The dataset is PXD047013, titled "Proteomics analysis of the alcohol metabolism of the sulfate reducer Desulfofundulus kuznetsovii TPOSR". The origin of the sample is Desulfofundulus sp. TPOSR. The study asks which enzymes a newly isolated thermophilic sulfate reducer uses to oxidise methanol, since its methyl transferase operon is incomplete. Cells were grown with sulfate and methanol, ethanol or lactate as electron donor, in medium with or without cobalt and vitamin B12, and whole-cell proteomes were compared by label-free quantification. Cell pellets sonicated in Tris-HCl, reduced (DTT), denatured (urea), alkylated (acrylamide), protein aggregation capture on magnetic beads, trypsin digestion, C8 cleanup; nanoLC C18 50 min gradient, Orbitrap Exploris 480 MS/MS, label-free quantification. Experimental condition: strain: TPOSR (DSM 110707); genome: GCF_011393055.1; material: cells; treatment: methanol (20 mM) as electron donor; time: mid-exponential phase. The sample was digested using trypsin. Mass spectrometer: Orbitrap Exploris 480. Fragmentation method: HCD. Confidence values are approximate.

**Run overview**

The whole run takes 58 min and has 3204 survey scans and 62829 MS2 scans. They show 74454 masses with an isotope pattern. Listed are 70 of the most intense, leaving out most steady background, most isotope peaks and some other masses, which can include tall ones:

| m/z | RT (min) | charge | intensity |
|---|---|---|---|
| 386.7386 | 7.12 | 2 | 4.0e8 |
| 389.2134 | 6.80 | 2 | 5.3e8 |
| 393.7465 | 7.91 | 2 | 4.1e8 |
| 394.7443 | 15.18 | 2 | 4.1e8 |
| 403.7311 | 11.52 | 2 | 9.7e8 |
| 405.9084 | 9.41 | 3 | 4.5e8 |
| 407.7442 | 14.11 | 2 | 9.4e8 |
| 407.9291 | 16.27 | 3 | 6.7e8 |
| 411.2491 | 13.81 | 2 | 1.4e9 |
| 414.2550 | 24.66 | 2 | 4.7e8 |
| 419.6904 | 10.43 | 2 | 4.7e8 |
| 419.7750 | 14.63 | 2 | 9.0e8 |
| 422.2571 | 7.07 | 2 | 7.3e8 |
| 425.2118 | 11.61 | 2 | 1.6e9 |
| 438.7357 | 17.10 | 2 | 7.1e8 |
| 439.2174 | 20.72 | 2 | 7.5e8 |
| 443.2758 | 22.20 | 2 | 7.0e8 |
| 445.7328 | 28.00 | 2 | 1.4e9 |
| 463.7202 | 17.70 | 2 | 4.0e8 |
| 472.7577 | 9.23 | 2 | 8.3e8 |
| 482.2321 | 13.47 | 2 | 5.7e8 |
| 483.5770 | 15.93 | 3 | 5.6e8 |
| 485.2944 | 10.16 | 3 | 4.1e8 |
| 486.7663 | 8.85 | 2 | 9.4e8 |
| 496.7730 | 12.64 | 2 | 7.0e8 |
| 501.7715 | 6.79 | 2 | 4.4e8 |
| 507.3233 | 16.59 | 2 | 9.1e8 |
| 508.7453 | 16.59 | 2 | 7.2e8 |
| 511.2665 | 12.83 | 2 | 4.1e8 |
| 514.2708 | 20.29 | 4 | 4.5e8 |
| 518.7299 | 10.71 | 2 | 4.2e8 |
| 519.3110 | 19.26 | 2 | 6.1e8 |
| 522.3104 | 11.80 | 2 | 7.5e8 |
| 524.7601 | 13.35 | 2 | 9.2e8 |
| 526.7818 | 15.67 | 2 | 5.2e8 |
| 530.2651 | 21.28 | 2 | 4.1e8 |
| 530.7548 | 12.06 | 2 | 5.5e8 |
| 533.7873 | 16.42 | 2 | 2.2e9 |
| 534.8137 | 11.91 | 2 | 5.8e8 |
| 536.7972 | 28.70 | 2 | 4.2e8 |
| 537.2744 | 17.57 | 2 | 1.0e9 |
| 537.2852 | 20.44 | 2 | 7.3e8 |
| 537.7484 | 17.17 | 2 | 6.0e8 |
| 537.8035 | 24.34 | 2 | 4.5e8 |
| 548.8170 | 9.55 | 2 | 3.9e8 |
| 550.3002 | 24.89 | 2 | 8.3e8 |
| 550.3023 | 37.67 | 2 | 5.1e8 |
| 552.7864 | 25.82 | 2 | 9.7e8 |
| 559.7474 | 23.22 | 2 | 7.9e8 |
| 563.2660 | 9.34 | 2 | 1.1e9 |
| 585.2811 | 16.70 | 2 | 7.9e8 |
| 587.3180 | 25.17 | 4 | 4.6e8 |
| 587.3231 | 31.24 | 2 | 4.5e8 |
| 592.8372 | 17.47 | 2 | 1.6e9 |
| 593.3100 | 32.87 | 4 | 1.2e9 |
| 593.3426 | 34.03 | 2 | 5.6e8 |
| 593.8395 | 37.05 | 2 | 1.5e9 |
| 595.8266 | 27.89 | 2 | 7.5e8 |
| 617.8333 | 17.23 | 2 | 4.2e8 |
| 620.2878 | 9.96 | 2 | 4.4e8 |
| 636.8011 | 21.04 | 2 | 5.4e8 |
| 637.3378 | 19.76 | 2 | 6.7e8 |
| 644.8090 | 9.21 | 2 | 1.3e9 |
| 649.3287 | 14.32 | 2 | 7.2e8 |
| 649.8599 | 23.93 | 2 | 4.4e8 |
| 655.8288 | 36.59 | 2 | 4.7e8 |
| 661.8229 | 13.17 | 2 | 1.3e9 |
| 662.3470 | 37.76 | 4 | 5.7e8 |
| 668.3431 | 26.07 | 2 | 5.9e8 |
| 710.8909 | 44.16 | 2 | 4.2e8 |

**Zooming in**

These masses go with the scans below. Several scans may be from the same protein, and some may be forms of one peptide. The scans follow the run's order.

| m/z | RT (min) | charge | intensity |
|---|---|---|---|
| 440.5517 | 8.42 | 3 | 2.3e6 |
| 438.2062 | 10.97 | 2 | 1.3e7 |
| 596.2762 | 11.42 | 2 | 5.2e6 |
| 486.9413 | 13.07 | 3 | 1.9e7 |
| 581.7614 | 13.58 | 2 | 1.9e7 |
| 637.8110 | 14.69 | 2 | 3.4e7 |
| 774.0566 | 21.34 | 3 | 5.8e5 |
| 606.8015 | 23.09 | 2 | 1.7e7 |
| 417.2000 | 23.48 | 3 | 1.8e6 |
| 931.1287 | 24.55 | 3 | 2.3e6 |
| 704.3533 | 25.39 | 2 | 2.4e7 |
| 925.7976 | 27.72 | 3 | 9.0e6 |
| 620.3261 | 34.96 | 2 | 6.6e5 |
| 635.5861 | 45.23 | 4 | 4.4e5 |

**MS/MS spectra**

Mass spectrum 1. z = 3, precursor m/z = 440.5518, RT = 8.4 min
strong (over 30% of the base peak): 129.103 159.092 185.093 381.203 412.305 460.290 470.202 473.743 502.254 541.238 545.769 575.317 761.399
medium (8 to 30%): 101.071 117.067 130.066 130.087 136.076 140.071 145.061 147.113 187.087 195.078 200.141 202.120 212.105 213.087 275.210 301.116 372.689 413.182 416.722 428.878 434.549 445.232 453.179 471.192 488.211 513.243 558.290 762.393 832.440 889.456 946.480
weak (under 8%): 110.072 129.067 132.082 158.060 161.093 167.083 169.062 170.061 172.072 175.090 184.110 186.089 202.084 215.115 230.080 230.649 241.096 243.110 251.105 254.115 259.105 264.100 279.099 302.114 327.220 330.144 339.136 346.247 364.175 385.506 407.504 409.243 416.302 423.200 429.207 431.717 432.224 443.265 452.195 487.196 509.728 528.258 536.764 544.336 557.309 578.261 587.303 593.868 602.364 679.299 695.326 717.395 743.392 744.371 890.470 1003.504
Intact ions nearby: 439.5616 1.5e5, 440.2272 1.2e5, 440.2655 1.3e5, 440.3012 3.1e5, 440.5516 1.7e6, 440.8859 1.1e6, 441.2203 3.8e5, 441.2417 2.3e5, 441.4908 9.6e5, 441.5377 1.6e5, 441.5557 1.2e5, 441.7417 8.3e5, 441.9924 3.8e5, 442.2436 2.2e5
Interpretation: QTSGGGAWDNAKK
Match confidence: very strong, 99%
Runners-up: -
Source protein: K(+)-insensitive pyrophosphate-energized proton pump (hppA, A0A1M6C5N9, Desulfofundulus thermosubterraneus)
Peaks accounted for: 101.071: a1, 117.067: internal SG-CO, 129.067: internal GA, 129.103: y1-H2O, 130.087: y1-NH3, 145.061: internal SG, 147.113: y1, 159.092: W immonium, 172.072: internal GGG, 186.089: internal NA, 200.141: internal AK, 202.084: internal SGG, 202.120: a2, 212.105: b2-H2O, 213.087: b2-NH3, 230.080: internal DN, 230.649: y4++, 243.110: internal GGGA, 259.105: internal SGGG, 275.210: y2, 301.116: internal DNA, 302.114: internal WD, 346.247: y3, 372.689: y6-NH3++, 381.203: y6++, 413.182: b5-H2O, 416.722: y7++, 434.549: p-H2O+++, 443.265: y4-NH3, 445.232: y8++, 460.290: y4, 470.202: b6-H2O, 473.743: y9++, 487.196: internal AWDN, 488.211: b6, 502.254: y10++, 536.764: y11-H2O++, 541.238: b7-H2O, 545.769: y11++, 557.309: y5-H2O, 558.290: y5-NH3, 575.317: y5, 578.261: b12-H2O++, 743.392: y6-H2O, 744.371: y6-NH3, 761.399: y6, 832.440: y7, 889.456: y8, 946.480: y9, 1003.504: y10

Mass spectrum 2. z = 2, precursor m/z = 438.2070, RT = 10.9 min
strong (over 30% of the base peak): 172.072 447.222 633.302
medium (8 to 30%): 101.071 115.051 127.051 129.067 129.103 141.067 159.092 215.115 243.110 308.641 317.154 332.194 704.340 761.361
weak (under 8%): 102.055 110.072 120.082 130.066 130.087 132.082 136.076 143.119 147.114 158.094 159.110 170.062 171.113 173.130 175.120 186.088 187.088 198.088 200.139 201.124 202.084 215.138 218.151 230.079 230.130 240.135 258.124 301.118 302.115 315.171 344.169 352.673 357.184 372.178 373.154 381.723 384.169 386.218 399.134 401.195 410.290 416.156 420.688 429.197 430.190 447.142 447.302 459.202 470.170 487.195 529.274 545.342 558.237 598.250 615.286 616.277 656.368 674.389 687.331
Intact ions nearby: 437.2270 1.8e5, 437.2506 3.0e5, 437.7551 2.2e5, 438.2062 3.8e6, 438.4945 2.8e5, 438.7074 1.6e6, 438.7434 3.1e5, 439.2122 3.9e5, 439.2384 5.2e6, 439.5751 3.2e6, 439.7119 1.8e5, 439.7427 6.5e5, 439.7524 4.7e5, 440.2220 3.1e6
Interpretation: GGGAWDNAK
Match confidence: very strong, 99%
Runners-up: -
Source protein: K(+)-insensitive pyrophosphate-energized proton pump (hppA, A0A1M6C5N9, Desulfofundulus thermosubterraneus)
Peaks accounted for: 101.071: internal GA-CO, 115.051: b2, 129.067: internal GA, 129.103: y1-H2O, 130.087: y1-NH3, 147.114: y1, 158.094: internal NA-CO, 159.092: W immonium, 172.072: b3, 186.088: internal NA, 200.139: y2-H2O, 201.124: y2-NH3, 202.084: internal DN-CO, 215.115: a4, 218.151: y2, 230.079: internal DN, 230.130: internal AW-CO, 243.110: b4, 258.124: internal AW, 301.118: internal DNA, 302.115: internal WD, 308.641: y5-NH3++, 315.171: y3-NH3, 317.154: y5++, 332.194: y3, 352.673: y6++, 372.178: y7-H2O++, 373.154: internal AWD, 416.156: internal WDN, 429.197: p-H2O++, 447.222: y4, 487.195: internal AWDN, 615.286: y5-H2O, 616.277: y5-NH3, 633.302: y5, 704.340: y6, 761.361: y7

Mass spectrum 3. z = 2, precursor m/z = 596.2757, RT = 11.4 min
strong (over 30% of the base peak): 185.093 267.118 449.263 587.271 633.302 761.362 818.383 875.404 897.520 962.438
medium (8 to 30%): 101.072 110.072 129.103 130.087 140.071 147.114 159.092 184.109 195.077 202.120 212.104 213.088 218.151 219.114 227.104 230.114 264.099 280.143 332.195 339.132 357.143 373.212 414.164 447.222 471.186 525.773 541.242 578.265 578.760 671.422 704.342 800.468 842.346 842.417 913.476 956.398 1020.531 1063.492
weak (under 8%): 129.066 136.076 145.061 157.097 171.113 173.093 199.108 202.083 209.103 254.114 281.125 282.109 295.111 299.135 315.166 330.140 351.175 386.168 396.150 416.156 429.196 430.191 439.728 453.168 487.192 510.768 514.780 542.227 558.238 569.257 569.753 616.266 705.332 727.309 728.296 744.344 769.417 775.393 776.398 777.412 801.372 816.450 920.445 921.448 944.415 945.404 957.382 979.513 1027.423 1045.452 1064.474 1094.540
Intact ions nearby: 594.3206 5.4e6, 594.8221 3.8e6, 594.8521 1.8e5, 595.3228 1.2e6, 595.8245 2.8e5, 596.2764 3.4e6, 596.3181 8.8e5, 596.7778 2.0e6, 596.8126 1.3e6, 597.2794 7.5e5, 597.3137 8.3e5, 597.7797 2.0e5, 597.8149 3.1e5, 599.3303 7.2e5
Against scan 1, this peptide measures about 128.10 Da lighter. Shared peaks include scan 1's y1. Shifted by that mass: that scan's y3 to 218.151 (y2 here), y4 to 332.195 (y3 here), y5 to 447.222 (y4 here), y6 to 633.302 (y5 here), y7 to 704.342 (y6 here).
Interpretation: QTSGGGAWDNAK
Match confidence: very strong, 99%
Runners-up: -
Source protein: K(+)-insensitive pyrophosphate-energized proton pump (hppA, A0A1M6C5N9, Desulfofundulus thermosubterraneus)
Peaks accounted for: 101.072: a1, 129.066: internal GA, 129.103: y1-H2O, 130.087: y1-NH3, 145.061: internal SG, 147.114: y1, 159.092: W immonium, 202.083: internal SGG, 202.120: a2, 212.104: b2-H2O, 213.088: b2-NH3, 218.151: y2, 230.114: b2, 299.135: b3-H2O, 315.166: y3-NH3, 332.195: y3, 357.143: b4-NH3, 414.164: b5-NH3, 416.156: internal WDN, 430.191: y4-NH3, 447.222: y4, 471.186: b6-NH3, 541.242: b7-H2O, 542.227: b7-NH3, 587.271: p-H2O++, 633.302: y5, 704.342: y6, 761.362: y7, 818.383: y8, 842.346: b9-H2O, 875.404: y9, 945.404: y10-NH3, 956.398: b10-H2O, 957.382: b10-NH3, 962.438: y10, 1027.423: b11-H2O, 1063.492: y11

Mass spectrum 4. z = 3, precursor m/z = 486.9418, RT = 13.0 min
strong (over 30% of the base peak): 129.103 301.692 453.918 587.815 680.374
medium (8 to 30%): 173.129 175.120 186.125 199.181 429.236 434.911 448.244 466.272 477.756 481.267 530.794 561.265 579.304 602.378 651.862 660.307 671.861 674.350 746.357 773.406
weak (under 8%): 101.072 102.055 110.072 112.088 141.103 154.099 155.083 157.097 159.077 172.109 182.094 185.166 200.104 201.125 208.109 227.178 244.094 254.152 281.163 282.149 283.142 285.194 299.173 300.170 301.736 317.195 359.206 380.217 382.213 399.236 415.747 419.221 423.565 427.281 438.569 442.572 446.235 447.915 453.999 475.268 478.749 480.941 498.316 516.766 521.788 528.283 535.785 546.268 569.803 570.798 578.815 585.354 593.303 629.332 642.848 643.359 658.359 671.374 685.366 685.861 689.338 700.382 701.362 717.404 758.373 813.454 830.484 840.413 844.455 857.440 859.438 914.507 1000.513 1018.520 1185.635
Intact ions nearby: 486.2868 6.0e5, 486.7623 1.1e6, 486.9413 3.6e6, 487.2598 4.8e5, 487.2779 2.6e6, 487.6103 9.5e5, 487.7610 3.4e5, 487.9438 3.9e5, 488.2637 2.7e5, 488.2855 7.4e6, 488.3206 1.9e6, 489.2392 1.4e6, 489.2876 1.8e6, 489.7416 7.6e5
Interpretation: VGKNETLDSALRR
Match confidence: very strong, 99%
Runners-up: -
Source protein: Small ribosomal subunit protein bS21 (rpsU, A0A6N7IPY9, Desulfofundulus thermobenzoicus)
Peaks accounted for: 102.055: E immonium, 112.088: R-NH3 immonium, 129.103: a2, 157.097: b2, 159.077: internal SA, 175.120: y1, 186.125: internal GK, 244.094: internal NE, 285.194: b3, 300.170: internal GKN, 301.692: y5++, 359.206: y6++, 382.213: b4-NH3, 399.236: b4, 415.747: y7++, 427.281: y3-NH3, 434.911: y11+++, 453.918: y12+++, 466.272: y8++, 480.941: p-H2O+++, 481.267: p-NH3+++, 498.316: y4-NH3, 521.788: y9-H2O++, 528.283: b5, 530.794: y9++, 578.815: y10-H2O++, 579.304: y10-NH3++, 585.354: y5-NH3, 587.815: y10++, 602.378: y5, 629.332: b6, 642.848: b12++, 651.862: y11++, 671.374: y12-H2O++, 671.861: y12-NH3++, 680.374: y12++, 700.382: y6-NH3, 717.404: y6, 813.454: y7-NH3, 830.484: y7, 840.413: b8-NH3, 857.440: b8, 914.507: y8-NH3

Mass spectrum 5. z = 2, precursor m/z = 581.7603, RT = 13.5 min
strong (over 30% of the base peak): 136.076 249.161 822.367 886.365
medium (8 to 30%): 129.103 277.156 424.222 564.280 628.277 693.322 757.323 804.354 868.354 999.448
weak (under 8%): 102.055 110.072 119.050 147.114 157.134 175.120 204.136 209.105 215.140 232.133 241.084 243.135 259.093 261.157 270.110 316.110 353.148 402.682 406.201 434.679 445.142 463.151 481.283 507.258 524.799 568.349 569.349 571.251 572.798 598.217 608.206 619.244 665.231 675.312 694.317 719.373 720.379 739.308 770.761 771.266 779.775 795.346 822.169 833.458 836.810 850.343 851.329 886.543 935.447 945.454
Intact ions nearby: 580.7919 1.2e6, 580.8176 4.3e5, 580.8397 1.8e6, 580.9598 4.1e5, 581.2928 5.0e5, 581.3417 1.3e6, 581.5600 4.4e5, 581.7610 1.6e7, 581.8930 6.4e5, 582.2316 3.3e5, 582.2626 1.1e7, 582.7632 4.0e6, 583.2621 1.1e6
Interpretation: YIEEGM[Oxidation]YGGK
Match confidence: very strong, 99%
Runners-up: -
Source protein: K(+)-insensitive pyrophosphate-energized proton pump (hppA, A0A1M6C5N9, Desulfofundulus thermosubterraneus)
Peaks accounted for: 102.055: E immonium, 129.103: y1-H2O, 136.076: Y immonium, 147.114: y1, 204.136: y2, 215.140: internal IE-CO, 241.084: internal EE-H2O, 243.135: internal IE, 249.161: a2, 259.093: internal EE, 261.157: y3, 277.156: b2, 406.201: b3, 424.222: y4, 434.679: y8-H2O++, 463.151: internal EEGM[Oxidation], 507.258: y5-CH4SO, 564.280: y6-CH4SO, 571.251: y5, 628.277: y6, 693.322: y7-CH4SO, 739.308: b6, 757.323: y7, 822.367: y8-CH4SO, 868.354: y8-H2O, 886.365: y8, 935.447: y9-CH4SO, 999.448: y9

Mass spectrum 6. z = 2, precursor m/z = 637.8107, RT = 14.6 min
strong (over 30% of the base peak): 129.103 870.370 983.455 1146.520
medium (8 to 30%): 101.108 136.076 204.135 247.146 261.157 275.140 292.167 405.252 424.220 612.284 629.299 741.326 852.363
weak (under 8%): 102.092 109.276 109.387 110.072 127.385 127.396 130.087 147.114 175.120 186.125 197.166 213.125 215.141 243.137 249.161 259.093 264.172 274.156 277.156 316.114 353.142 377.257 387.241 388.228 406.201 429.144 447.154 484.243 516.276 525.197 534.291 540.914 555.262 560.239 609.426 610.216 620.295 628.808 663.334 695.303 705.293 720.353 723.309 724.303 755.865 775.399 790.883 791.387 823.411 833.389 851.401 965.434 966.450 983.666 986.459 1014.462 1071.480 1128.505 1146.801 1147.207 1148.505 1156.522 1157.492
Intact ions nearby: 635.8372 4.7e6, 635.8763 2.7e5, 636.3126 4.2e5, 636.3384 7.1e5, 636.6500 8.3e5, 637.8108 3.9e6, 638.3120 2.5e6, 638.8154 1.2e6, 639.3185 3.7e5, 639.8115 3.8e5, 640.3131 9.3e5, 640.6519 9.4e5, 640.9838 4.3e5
Compared with scan 5, this peptide measures about 112.10 Da heavier. Recurring here: scan 5's y1, y2, y3 and y4. Shifted by that mass: that scan's b6 to 851.401 (b7 here).
Interpretation: KYIEEGMYGGK
Match confidence: very strong, 99%
Runners-up: -
Source protein: K(+)-insensitive pyrophosphate-energized proton pump (hppA, A0A1M6C5N9, Desulfofundulus thermosubterraneus)
Peaks accounted for: 101.108: a1, 129.103: y1-H2O, 130.087: y1-NH3, 136.076: Y immonium, 147.114: y1, 186.125: y2-H2O, 204.135: y2, 215.141: internal IE-CO, 243.137: internal IE, 249.161: internal YI-CO, 259.093: internal EE, 261.157: y3, 264.172: a2, 274.156: b2-H2O, 275.140: b2-NH3, 277.156: internal YI, 292.167: b2, 316.114: internal EEG, 377.257: a3, 387.241: b3-H2O, 388.228: b3-NH3, 405.252: b3, 406.201: internal YIE, 424.220: y4, 447.154: internal EEGM, 534.291: b4, 555.262: y5, 612.284: y6, 628.808: p-H2O++, 629.299: p-NH3++, 663.334: b5, 720.353: b6, 723.309: y7-H2O, 724.303: y7-NH3, 741.326: y7, 823.411: a7, 833.389: b7-H2O, 851.401: b7, 852.363: y8-H2O, 870.370: y8, 965.434: y9-H2O, 983.455: y9, 1014.462: b8, 1071.480: b9, 1128.505: b10, 1146.520: y10

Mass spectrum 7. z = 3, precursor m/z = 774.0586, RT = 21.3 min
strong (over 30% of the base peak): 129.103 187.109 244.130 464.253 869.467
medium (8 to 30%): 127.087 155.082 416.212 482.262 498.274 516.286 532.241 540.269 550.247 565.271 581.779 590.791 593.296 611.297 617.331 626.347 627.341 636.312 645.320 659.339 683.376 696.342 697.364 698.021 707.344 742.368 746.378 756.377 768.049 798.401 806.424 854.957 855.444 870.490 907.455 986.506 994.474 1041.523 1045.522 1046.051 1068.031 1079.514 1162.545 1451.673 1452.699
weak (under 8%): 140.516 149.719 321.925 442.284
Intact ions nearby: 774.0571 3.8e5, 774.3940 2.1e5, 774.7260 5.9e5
Interpretation: GTPTHAAAVTGDTVGDPLKDTAGPA
Match confidence: very strong, 99%
Runners-up: -
Source protein: K(+)-insensitive pyrophosphate-energized proton pump (hppA, A0A1M6C5N9, Desulfofundulus thermosubterraneus)
Peaks accounted for: 127.087: internal GP-CO, 155.082: internal GP, 187.109: y2, 244.130: y3, 416.212: y5, 540.269: b12++, 565.271: b6, 581.779: b13-H2O++, 590.791: b13++, 636.312: b7, 659.339: y7, 707.344: b8, 768.049: p-H2O+++, 798.401: y17-H2O++, 806.424: b9, 869.467: y9, 907.455: b10, 994.474: b21-H2O++, 1041.523: y11, 1079.514: b12, 1162.545: b13-H2O, 1451.673: b16

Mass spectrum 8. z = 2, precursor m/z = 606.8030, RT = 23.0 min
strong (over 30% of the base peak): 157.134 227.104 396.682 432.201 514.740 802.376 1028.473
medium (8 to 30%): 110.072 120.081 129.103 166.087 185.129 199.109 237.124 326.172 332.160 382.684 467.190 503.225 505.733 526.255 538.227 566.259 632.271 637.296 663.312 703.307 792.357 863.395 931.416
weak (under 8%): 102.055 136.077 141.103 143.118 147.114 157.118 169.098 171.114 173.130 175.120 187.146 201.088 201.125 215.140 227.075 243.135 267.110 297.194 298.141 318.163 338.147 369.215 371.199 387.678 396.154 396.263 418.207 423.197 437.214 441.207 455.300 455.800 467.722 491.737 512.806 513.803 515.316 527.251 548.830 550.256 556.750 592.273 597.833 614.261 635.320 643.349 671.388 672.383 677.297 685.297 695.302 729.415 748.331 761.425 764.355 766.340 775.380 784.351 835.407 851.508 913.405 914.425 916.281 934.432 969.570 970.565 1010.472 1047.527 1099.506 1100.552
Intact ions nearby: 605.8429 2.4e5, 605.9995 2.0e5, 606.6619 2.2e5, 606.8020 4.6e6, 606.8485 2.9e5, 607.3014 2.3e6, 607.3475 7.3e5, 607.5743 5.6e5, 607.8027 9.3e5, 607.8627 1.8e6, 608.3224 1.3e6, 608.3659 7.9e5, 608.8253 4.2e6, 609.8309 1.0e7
Interpretation: IAPEVAEHEAF
Match confidence: very strong, 99%
Runners-up: -
Source protein: 2-oxoglutarate ferredoxin oxidoreductase subunit alpha (SAMN02745219_02100, A0A1M6HUB1, Desulfofundulus thermosubterraneus)
Peaks accounted for: 102.055: E immonium, 110.072: H immonium, 120.081: F immonium, 141.103: internal AP-CO, 143.118: internal VA-CO, 157.134: a2, 166.087: y1, 169.098: internal AP, 171.114: internal VA, 185.129: b2, 199.109: internal PE-CO, 201.088: internal AE, 227.104: internal PE, 237.124: y2, 267.110: internal EH, 298.141: internal APE, 326.172: internal PEV, 338.147: internal AEH, 396.154: internal EHE, 437.214: internal VAEH, 467.190: internal AEHE, 503.225: y4, 505.733: y9-H2O++, 514.740: y9++, 526.255: internal PEVAE, 550.256: y10++, 614.261: y5-H2O, 632.271: y5, 663.312: internal PEVAEH, 685.297: y6-H2O, 703.307: y6, 802.376: y7, 913.405: y8-H2O, 931.416: y8, 1028.473: y9, 1099.506: y10

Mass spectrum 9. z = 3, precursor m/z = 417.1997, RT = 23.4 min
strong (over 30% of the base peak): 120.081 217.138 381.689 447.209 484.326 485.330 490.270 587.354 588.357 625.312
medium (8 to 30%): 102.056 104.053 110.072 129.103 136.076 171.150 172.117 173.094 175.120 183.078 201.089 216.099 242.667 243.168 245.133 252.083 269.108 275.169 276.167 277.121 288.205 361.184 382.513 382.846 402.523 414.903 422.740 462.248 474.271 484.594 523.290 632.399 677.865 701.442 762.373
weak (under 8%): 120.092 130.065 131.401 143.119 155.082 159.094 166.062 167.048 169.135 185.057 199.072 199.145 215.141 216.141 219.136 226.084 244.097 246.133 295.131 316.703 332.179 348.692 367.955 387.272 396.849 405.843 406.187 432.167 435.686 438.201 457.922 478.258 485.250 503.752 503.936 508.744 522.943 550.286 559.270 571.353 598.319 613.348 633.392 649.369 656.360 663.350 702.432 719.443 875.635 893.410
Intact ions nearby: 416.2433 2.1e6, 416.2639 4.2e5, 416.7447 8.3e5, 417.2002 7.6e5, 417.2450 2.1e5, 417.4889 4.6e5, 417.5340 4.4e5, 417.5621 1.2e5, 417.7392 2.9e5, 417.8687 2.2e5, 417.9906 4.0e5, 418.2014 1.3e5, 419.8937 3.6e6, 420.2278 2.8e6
Interpretation: NEIMHYWTR
Match confidence: very strong, 99%
Runners-up: -
Source protein: 2-oxoglutarate ferredoxin oxidoreductase subunit alpha (SAMN02745219_02100, A0A1M6HUB1, Desulfofundulus thermosubterraneus)
Peaks accounted for: 102.056: E immonium, 104.053: M immonium, 110.072: H immonium, 136.076: Y immonium, 159.094: W immonium, 175.120: y1, 216.099: a2, 226.084: b2-H2O, 244.097: b2, 276.167: y2, 381.689: y5++, 438.201: y6-H2O++, 447.209: y6++, 462.248: y3, 503.752: y7++, 559.270: y8-H2O++, 625.312: y4, 762.373: y5, 893.410: y6

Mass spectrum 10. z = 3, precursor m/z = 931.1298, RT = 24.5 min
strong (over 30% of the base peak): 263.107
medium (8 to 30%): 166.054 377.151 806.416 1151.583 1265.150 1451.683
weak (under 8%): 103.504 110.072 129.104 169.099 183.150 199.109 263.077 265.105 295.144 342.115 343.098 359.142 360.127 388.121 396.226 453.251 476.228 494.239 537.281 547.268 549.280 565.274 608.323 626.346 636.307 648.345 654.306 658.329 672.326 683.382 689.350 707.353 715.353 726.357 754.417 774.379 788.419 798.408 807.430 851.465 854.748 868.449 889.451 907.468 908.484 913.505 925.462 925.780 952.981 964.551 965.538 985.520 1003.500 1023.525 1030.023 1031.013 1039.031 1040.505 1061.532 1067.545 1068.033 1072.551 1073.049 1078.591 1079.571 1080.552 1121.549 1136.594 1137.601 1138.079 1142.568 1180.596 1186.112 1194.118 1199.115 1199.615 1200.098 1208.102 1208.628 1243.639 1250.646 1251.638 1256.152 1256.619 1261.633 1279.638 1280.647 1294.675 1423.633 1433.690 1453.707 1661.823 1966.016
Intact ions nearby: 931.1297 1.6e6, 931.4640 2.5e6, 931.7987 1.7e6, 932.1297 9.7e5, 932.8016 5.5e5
Compared with scan 7, the neutral mass is about 471.21 Da heavier. Recurring here: scan 7's b6, b7, b8, b9, b10 and b16. Shifted by that mass: scan 7's y2 to 658.329 (y6 here), y3 to 715.353 (y7 here).
Interpretation: GTPTHAAAVTGDTVGDPLKDTAGPAINPM[Oxidation]
Match confidence: very strong, 99%
Runners-up: -
Source protein: K(+)-insensitive pyrophosphate-energized proton pump (hppA, A0A1M6C5N9, Desulfofundulus thermosubterraneus)
Peaks accounted for: 110.072: H immonium, 166.054: y1, 169.099: internal PA, 199.109: y2-CH4SO, 263.107: y2, 359.142: y3-H2O, 360.127: y3-NH3, 377.151: y3, 396.226: internal PAIN, 476.228: b5-H2O, 494.239: b5, 537.281: a6, 547.268: b6-H2O, 549.280: internal PTHAAA, 565.274: b6, 608.323: a7, 636.307: b7, 658.329: y6, 689.350: b8-H2O, 707.353: b8, 715.353: y7, 726.357: b16++, 788.419: b9-H2O, 806.416: b9, 889.451: b10-H2O, 907.468: b10, 925.462: p-NH3+++, 952.981: b20++, 1003.500: b21++, 1030.023: b22-H2O++, 1039.031: b22++, 1067.545: b23++, 1142.568: b25-H2O++, 1151.583: b25++, 1199.115: b26-H2O++, 1199.615: b26-NH3++, 1208.102: b26++, 1243.639: y12, 1251.638: a14, 1256.152: b27-H2O++, 1256.619: b27-NH3++, 1261.633: b14-H2O, 1265.150: b27++, 1279.638: b14, 1280.647: b14 isotope, 1433.690: b16-H2O, 1451.683: b16, 1661.823: b18

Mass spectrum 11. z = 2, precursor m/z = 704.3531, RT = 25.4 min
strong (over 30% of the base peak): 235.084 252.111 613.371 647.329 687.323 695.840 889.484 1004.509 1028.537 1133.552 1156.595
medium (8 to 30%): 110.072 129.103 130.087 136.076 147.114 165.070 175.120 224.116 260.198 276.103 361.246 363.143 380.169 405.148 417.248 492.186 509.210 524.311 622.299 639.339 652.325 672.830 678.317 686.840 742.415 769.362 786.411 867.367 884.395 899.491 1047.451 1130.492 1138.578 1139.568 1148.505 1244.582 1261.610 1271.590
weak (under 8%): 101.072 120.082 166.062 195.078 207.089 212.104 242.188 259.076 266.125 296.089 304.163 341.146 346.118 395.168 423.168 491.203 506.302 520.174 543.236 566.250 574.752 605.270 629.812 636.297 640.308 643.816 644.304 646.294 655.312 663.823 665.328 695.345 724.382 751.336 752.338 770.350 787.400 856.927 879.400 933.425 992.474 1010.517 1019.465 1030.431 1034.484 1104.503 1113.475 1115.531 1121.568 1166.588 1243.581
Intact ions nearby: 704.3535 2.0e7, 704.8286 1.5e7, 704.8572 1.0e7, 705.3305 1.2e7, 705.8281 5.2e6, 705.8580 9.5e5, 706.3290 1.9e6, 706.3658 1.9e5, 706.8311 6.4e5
Interpretation: NHQELFDYTIK
Match confidence: very strong, 99%
Runners-up: -
Source protein: 2-oxoglutarate ferredoxin oxidoreductase subunit alpha (SAMN02745219_02100, A0A1M6HUB1, Desulfofundulus thermosubterraneus)
Peaks accounted for: 101.072: Q immonium, 110.072: H immonium, 120.082: F immonium, 129.103: y1-H2O, 130.087: y1-NH3, 136.076: Y immonium, 147.114: y1, 224.116: a2, 235.084: b2-NH3, 242.188: y2-H2O, 252.111: b2, 260.198: y2, 266.125: internal HQ, 361.246: y3, 363.143: b3-NH3, 380.169: b3, 395.168: internal HQE, 491.203: b4-H2O, 492.186: b4-NH3, 506.302: y4-H2O, 509.210: b4, 524.311: y4, 566.250: b9-NH3++, 574.752: b9++, 605.270: b5-NH3, 622.299: b5, 639.339: y5, 647.329: y10++, 695.345: p-H2O++, 695.840: p-NH3++, 752.338: b6-NH3, 769.362: b6, 786.411: y6, 867.367: b7-NH3, 884.395: b7, 899.491: y7, 1010.517: y8-H2O, 1019.465: a8, 1028.537: y8, 1030.431: b8-NH3, 1047.451: b8, 1130.492: b9-H2O, 1138.578: y9-H2O, 1139.568: y9-NH3, 1148.505: b9, 1156.595: y9, 1243.581: b10-H2O

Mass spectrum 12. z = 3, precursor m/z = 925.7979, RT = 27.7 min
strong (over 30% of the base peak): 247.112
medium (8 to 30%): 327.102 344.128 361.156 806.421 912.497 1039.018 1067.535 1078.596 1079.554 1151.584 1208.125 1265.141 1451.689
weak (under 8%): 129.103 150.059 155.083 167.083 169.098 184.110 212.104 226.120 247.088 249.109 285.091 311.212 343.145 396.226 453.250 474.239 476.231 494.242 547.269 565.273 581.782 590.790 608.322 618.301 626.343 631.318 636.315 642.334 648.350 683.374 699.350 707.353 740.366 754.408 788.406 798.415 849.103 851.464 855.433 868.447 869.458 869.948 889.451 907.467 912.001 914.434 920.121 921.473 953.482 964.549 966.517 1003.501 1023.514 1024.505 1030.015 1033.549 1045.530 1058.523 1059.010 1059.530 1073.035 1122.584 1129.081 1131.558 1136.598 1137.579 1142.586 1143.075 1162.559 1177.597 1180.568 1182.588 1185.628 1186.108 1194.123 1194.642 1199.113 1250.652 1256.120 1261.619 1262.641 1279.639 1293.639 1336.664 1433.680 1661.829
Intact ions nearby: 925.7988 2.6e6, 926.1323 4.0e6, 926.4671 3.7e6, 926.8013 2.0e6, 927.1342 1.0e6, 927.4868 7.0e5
Relative to scan 10, this peptide measures about 16.00 Da lighter. Shared peaks include scan 10's b16, b18, b21++, b22++, b23++, b25++, b26++ and b27++. Moved by the same mass: that scan's y1 to 150.059, y2 to 247.112, y3 to 361.156, y6 to 642.334, y7 to 699.350.
Interpretation: GTPTHAAAVTGDTVGDPLKDTAGPAINPM
Match confidence: very strong, 99%
Runners-up: -
Source protein: K(+)-insensitive pyrophosphate-energized proton pump (hppA, A0A1M6C5N9, Desulfofundulus thermosubterraneus)
Peaks accounted for: 150.059: y1, 155.083: internal GP, 169.098: internal PA, 184.110: internal NP-CO, 212.104: internal NP, 226.120: internal AGP, 247.112: y2, 343.145: y3-H2O, 344.128: y3-NH3, 361.156: y3, 396.226: internal PAIN, 474.239: y4, 476.231: b5-H2O, 494.242: b5, 547.269: b6-H2O, 565.273: b6, 581.782: b13-H2O++, 590.790: b13++, 608.322: a7, 618.301: b7-H2O, 631.318: b14-H2O++, 636.315: b7, 642.334: y6, 699.350: y7, 707.353: b8, 740.366: y15-NH3++, 788.406: b9-H2O, 798.415: y16++, 806.421: b9, 889.451: b10-H2O, 907.467: b10, 920.121: p-NH3+++, 1003.501: b21++, 1030.015: b22-H2O++, 1039.018: b22++, 1058.523: b23-H2O++, 1059.010: b23-NH3++, 1067.535: b23++, 1142.586: b25-H2O++, 1143.075: b25-NH3++, 1151.584: b25++, 1162.559: b13-H2O, 1180.568: b13, 1199.113: b26-H2O++, 1208.125: b26++, 1261.619: b14-H2O, 1265.141: b27++, 1279.639: b14, 1336.664: b15, 1433.680: b16-H2O, 1451.689: b16, 1661.829: b18

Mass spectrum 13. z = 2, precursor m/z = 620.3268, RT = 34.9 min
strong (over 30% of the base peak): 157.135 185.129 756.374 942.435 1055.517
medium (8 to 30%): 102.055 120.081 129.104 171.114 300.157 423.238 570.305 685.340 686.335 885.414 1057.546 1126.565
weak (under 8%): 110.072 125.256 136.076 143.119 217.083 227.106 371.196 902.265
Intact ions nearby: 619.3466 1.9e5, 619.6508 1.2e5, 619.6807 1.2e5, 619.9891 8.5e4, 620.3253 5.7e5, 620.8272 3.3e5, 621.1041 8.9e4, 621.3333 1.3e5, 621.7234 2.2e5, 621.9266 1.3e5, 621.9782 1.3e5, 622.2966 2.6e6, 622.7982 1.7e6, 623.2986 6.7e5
Interpretation: IALGEADFTRF
Match confidence: very strong, 99%
Runners-up: -
Source protein: Mandelate racemase/muconate lactonizing enzyme family protein (GFC01_00335, A0A6N7ILC9, Desulfofundulus thermobenzoicus)
Peaks accounted for: 102.055: E immonium, 120.081: F immonium, 143.119: internal LG-CO, 157.135: a2, 171.114: internal LG, 185.129: b2, 300.157: internal LGE, 371.196: internal ALGE, 423.238: y3, 570.305: y4, 685.340: y5, 756.374: y6, 885.414: y7, 942.435: y8, 1055.517: y9, 1057.546: b10-NH3, 1126.565: y10

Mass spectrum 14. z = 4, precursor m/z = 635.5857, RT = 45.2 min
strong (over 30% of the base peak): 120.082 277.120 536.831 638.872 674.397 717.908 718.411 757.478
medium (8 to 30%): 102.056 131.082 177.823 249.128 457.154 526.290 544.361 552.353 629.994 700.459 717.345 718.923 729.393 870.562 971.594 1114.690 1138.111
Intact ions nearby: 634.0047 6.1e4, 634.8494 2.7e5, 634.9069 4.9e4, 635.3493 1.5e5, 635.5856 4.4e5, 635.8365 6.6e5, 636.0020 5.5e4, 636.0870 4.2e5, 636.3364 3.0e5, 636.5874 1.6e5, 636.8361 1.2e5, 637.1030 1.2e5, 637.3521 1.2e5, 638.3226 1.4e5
Interpretation: EFLQTEDELSAGFTTIGGVLAGRK
Match confidence: strong, 90%
Runners-up: -
Source protein: a variant or close relative of 2-oxoglutarate ferredoxin oxidoreductase subunit alpha (SAMN02745219_02100, A0A1M6HUB1, Desulfofundulus thermosubterraneus)
Peaks accounted for: 102.056: a1, 120.082: F immonium, 249.128: a2, 277.120: b2, 536.831: y11++, 544.361: y5, 638.872: y13++, 674.397: y14++, 700.459: y7, 717.908: y15++, 718.411: y15++ isotope, 757.478: y8, 870.562: y9, 971.594: y10

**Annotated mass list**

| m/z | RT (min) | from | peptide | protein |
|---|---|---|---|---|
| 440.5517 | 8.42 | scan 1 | QTSGGGAWDNAKK | hppA |
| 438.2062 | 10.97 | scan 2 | GGGAWDNAK | hppA |
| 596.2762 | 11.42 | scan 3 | QTSGGGAWDNAK | hppA |
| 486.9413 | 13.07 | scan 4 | VGKNETLDSALRR | rpsU |
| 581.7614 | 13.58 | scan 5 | YIEEGM[Oxidation]YGGK | hppA |
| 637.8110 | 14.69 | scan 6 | KYIEEGMYGGK | hppA |
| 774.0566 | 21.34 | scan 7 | GTPTHAAAVTGDTVGDPLKDTAGPA | hppA |
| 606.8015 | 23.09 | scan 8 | IAPEVAEHEAF | 2-oxoglutarate ferredoxin oxidoreductase subunit alpha (A0A1M6HUB1) |
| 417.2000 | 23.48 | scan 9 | NEIMHYWTR | 2-oxoglutarate ferredoxin oxidoreductase subunit alpha (A0A1M6HUB1) |
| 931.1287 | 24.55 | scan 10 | GTPTHAAAVTGDTVGDPLKDTAGPAINPM[Oxidation] | hppA |
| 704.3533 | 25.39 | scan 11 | NHQELFDYTIK | 2-oxoglutarate ferredoxin oxidoreductase subunit alpha (A0A1M6HUB1) |
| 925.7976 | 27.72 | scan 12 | GTPTHAAAVTGDTVGDPLKDTAGPAINPM | hppA |
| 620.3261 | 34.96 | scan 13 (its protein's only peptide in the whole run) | IALGEADFTRF | Mandelate racemase/muconate lactonizing enzyme family protein (A0A6N7ILC9) (rests on one peptide) |
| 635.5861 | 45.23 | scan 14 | EFLQTEDELSAGFTTIGGVLAGRK | a variant or close relative of 2-oxoglutarate ferredoxin oxidoreductase subunit alpha (A0A1M6HUB1) |

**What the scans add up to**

- Scans 1, 2, 3, 5, 6, 7, 10 and 12: 7 peptides of K(+)-insensitive pyrophosphate-energized proton pump (hppA, A0A1M6C5N9, Desulfofundulus thermosubterraneus). These scans cover residues 600-651 of its 671 residues.
- Scans 8, 9, 11 and 14: 4 peptides of 2-oxoglutarate ferredoxin oxidoreductase subunit alpha (SAMN02745219_02100, A0A1M6HUB1, Desulfofundulus thermosubterraneus) or of its close relatives.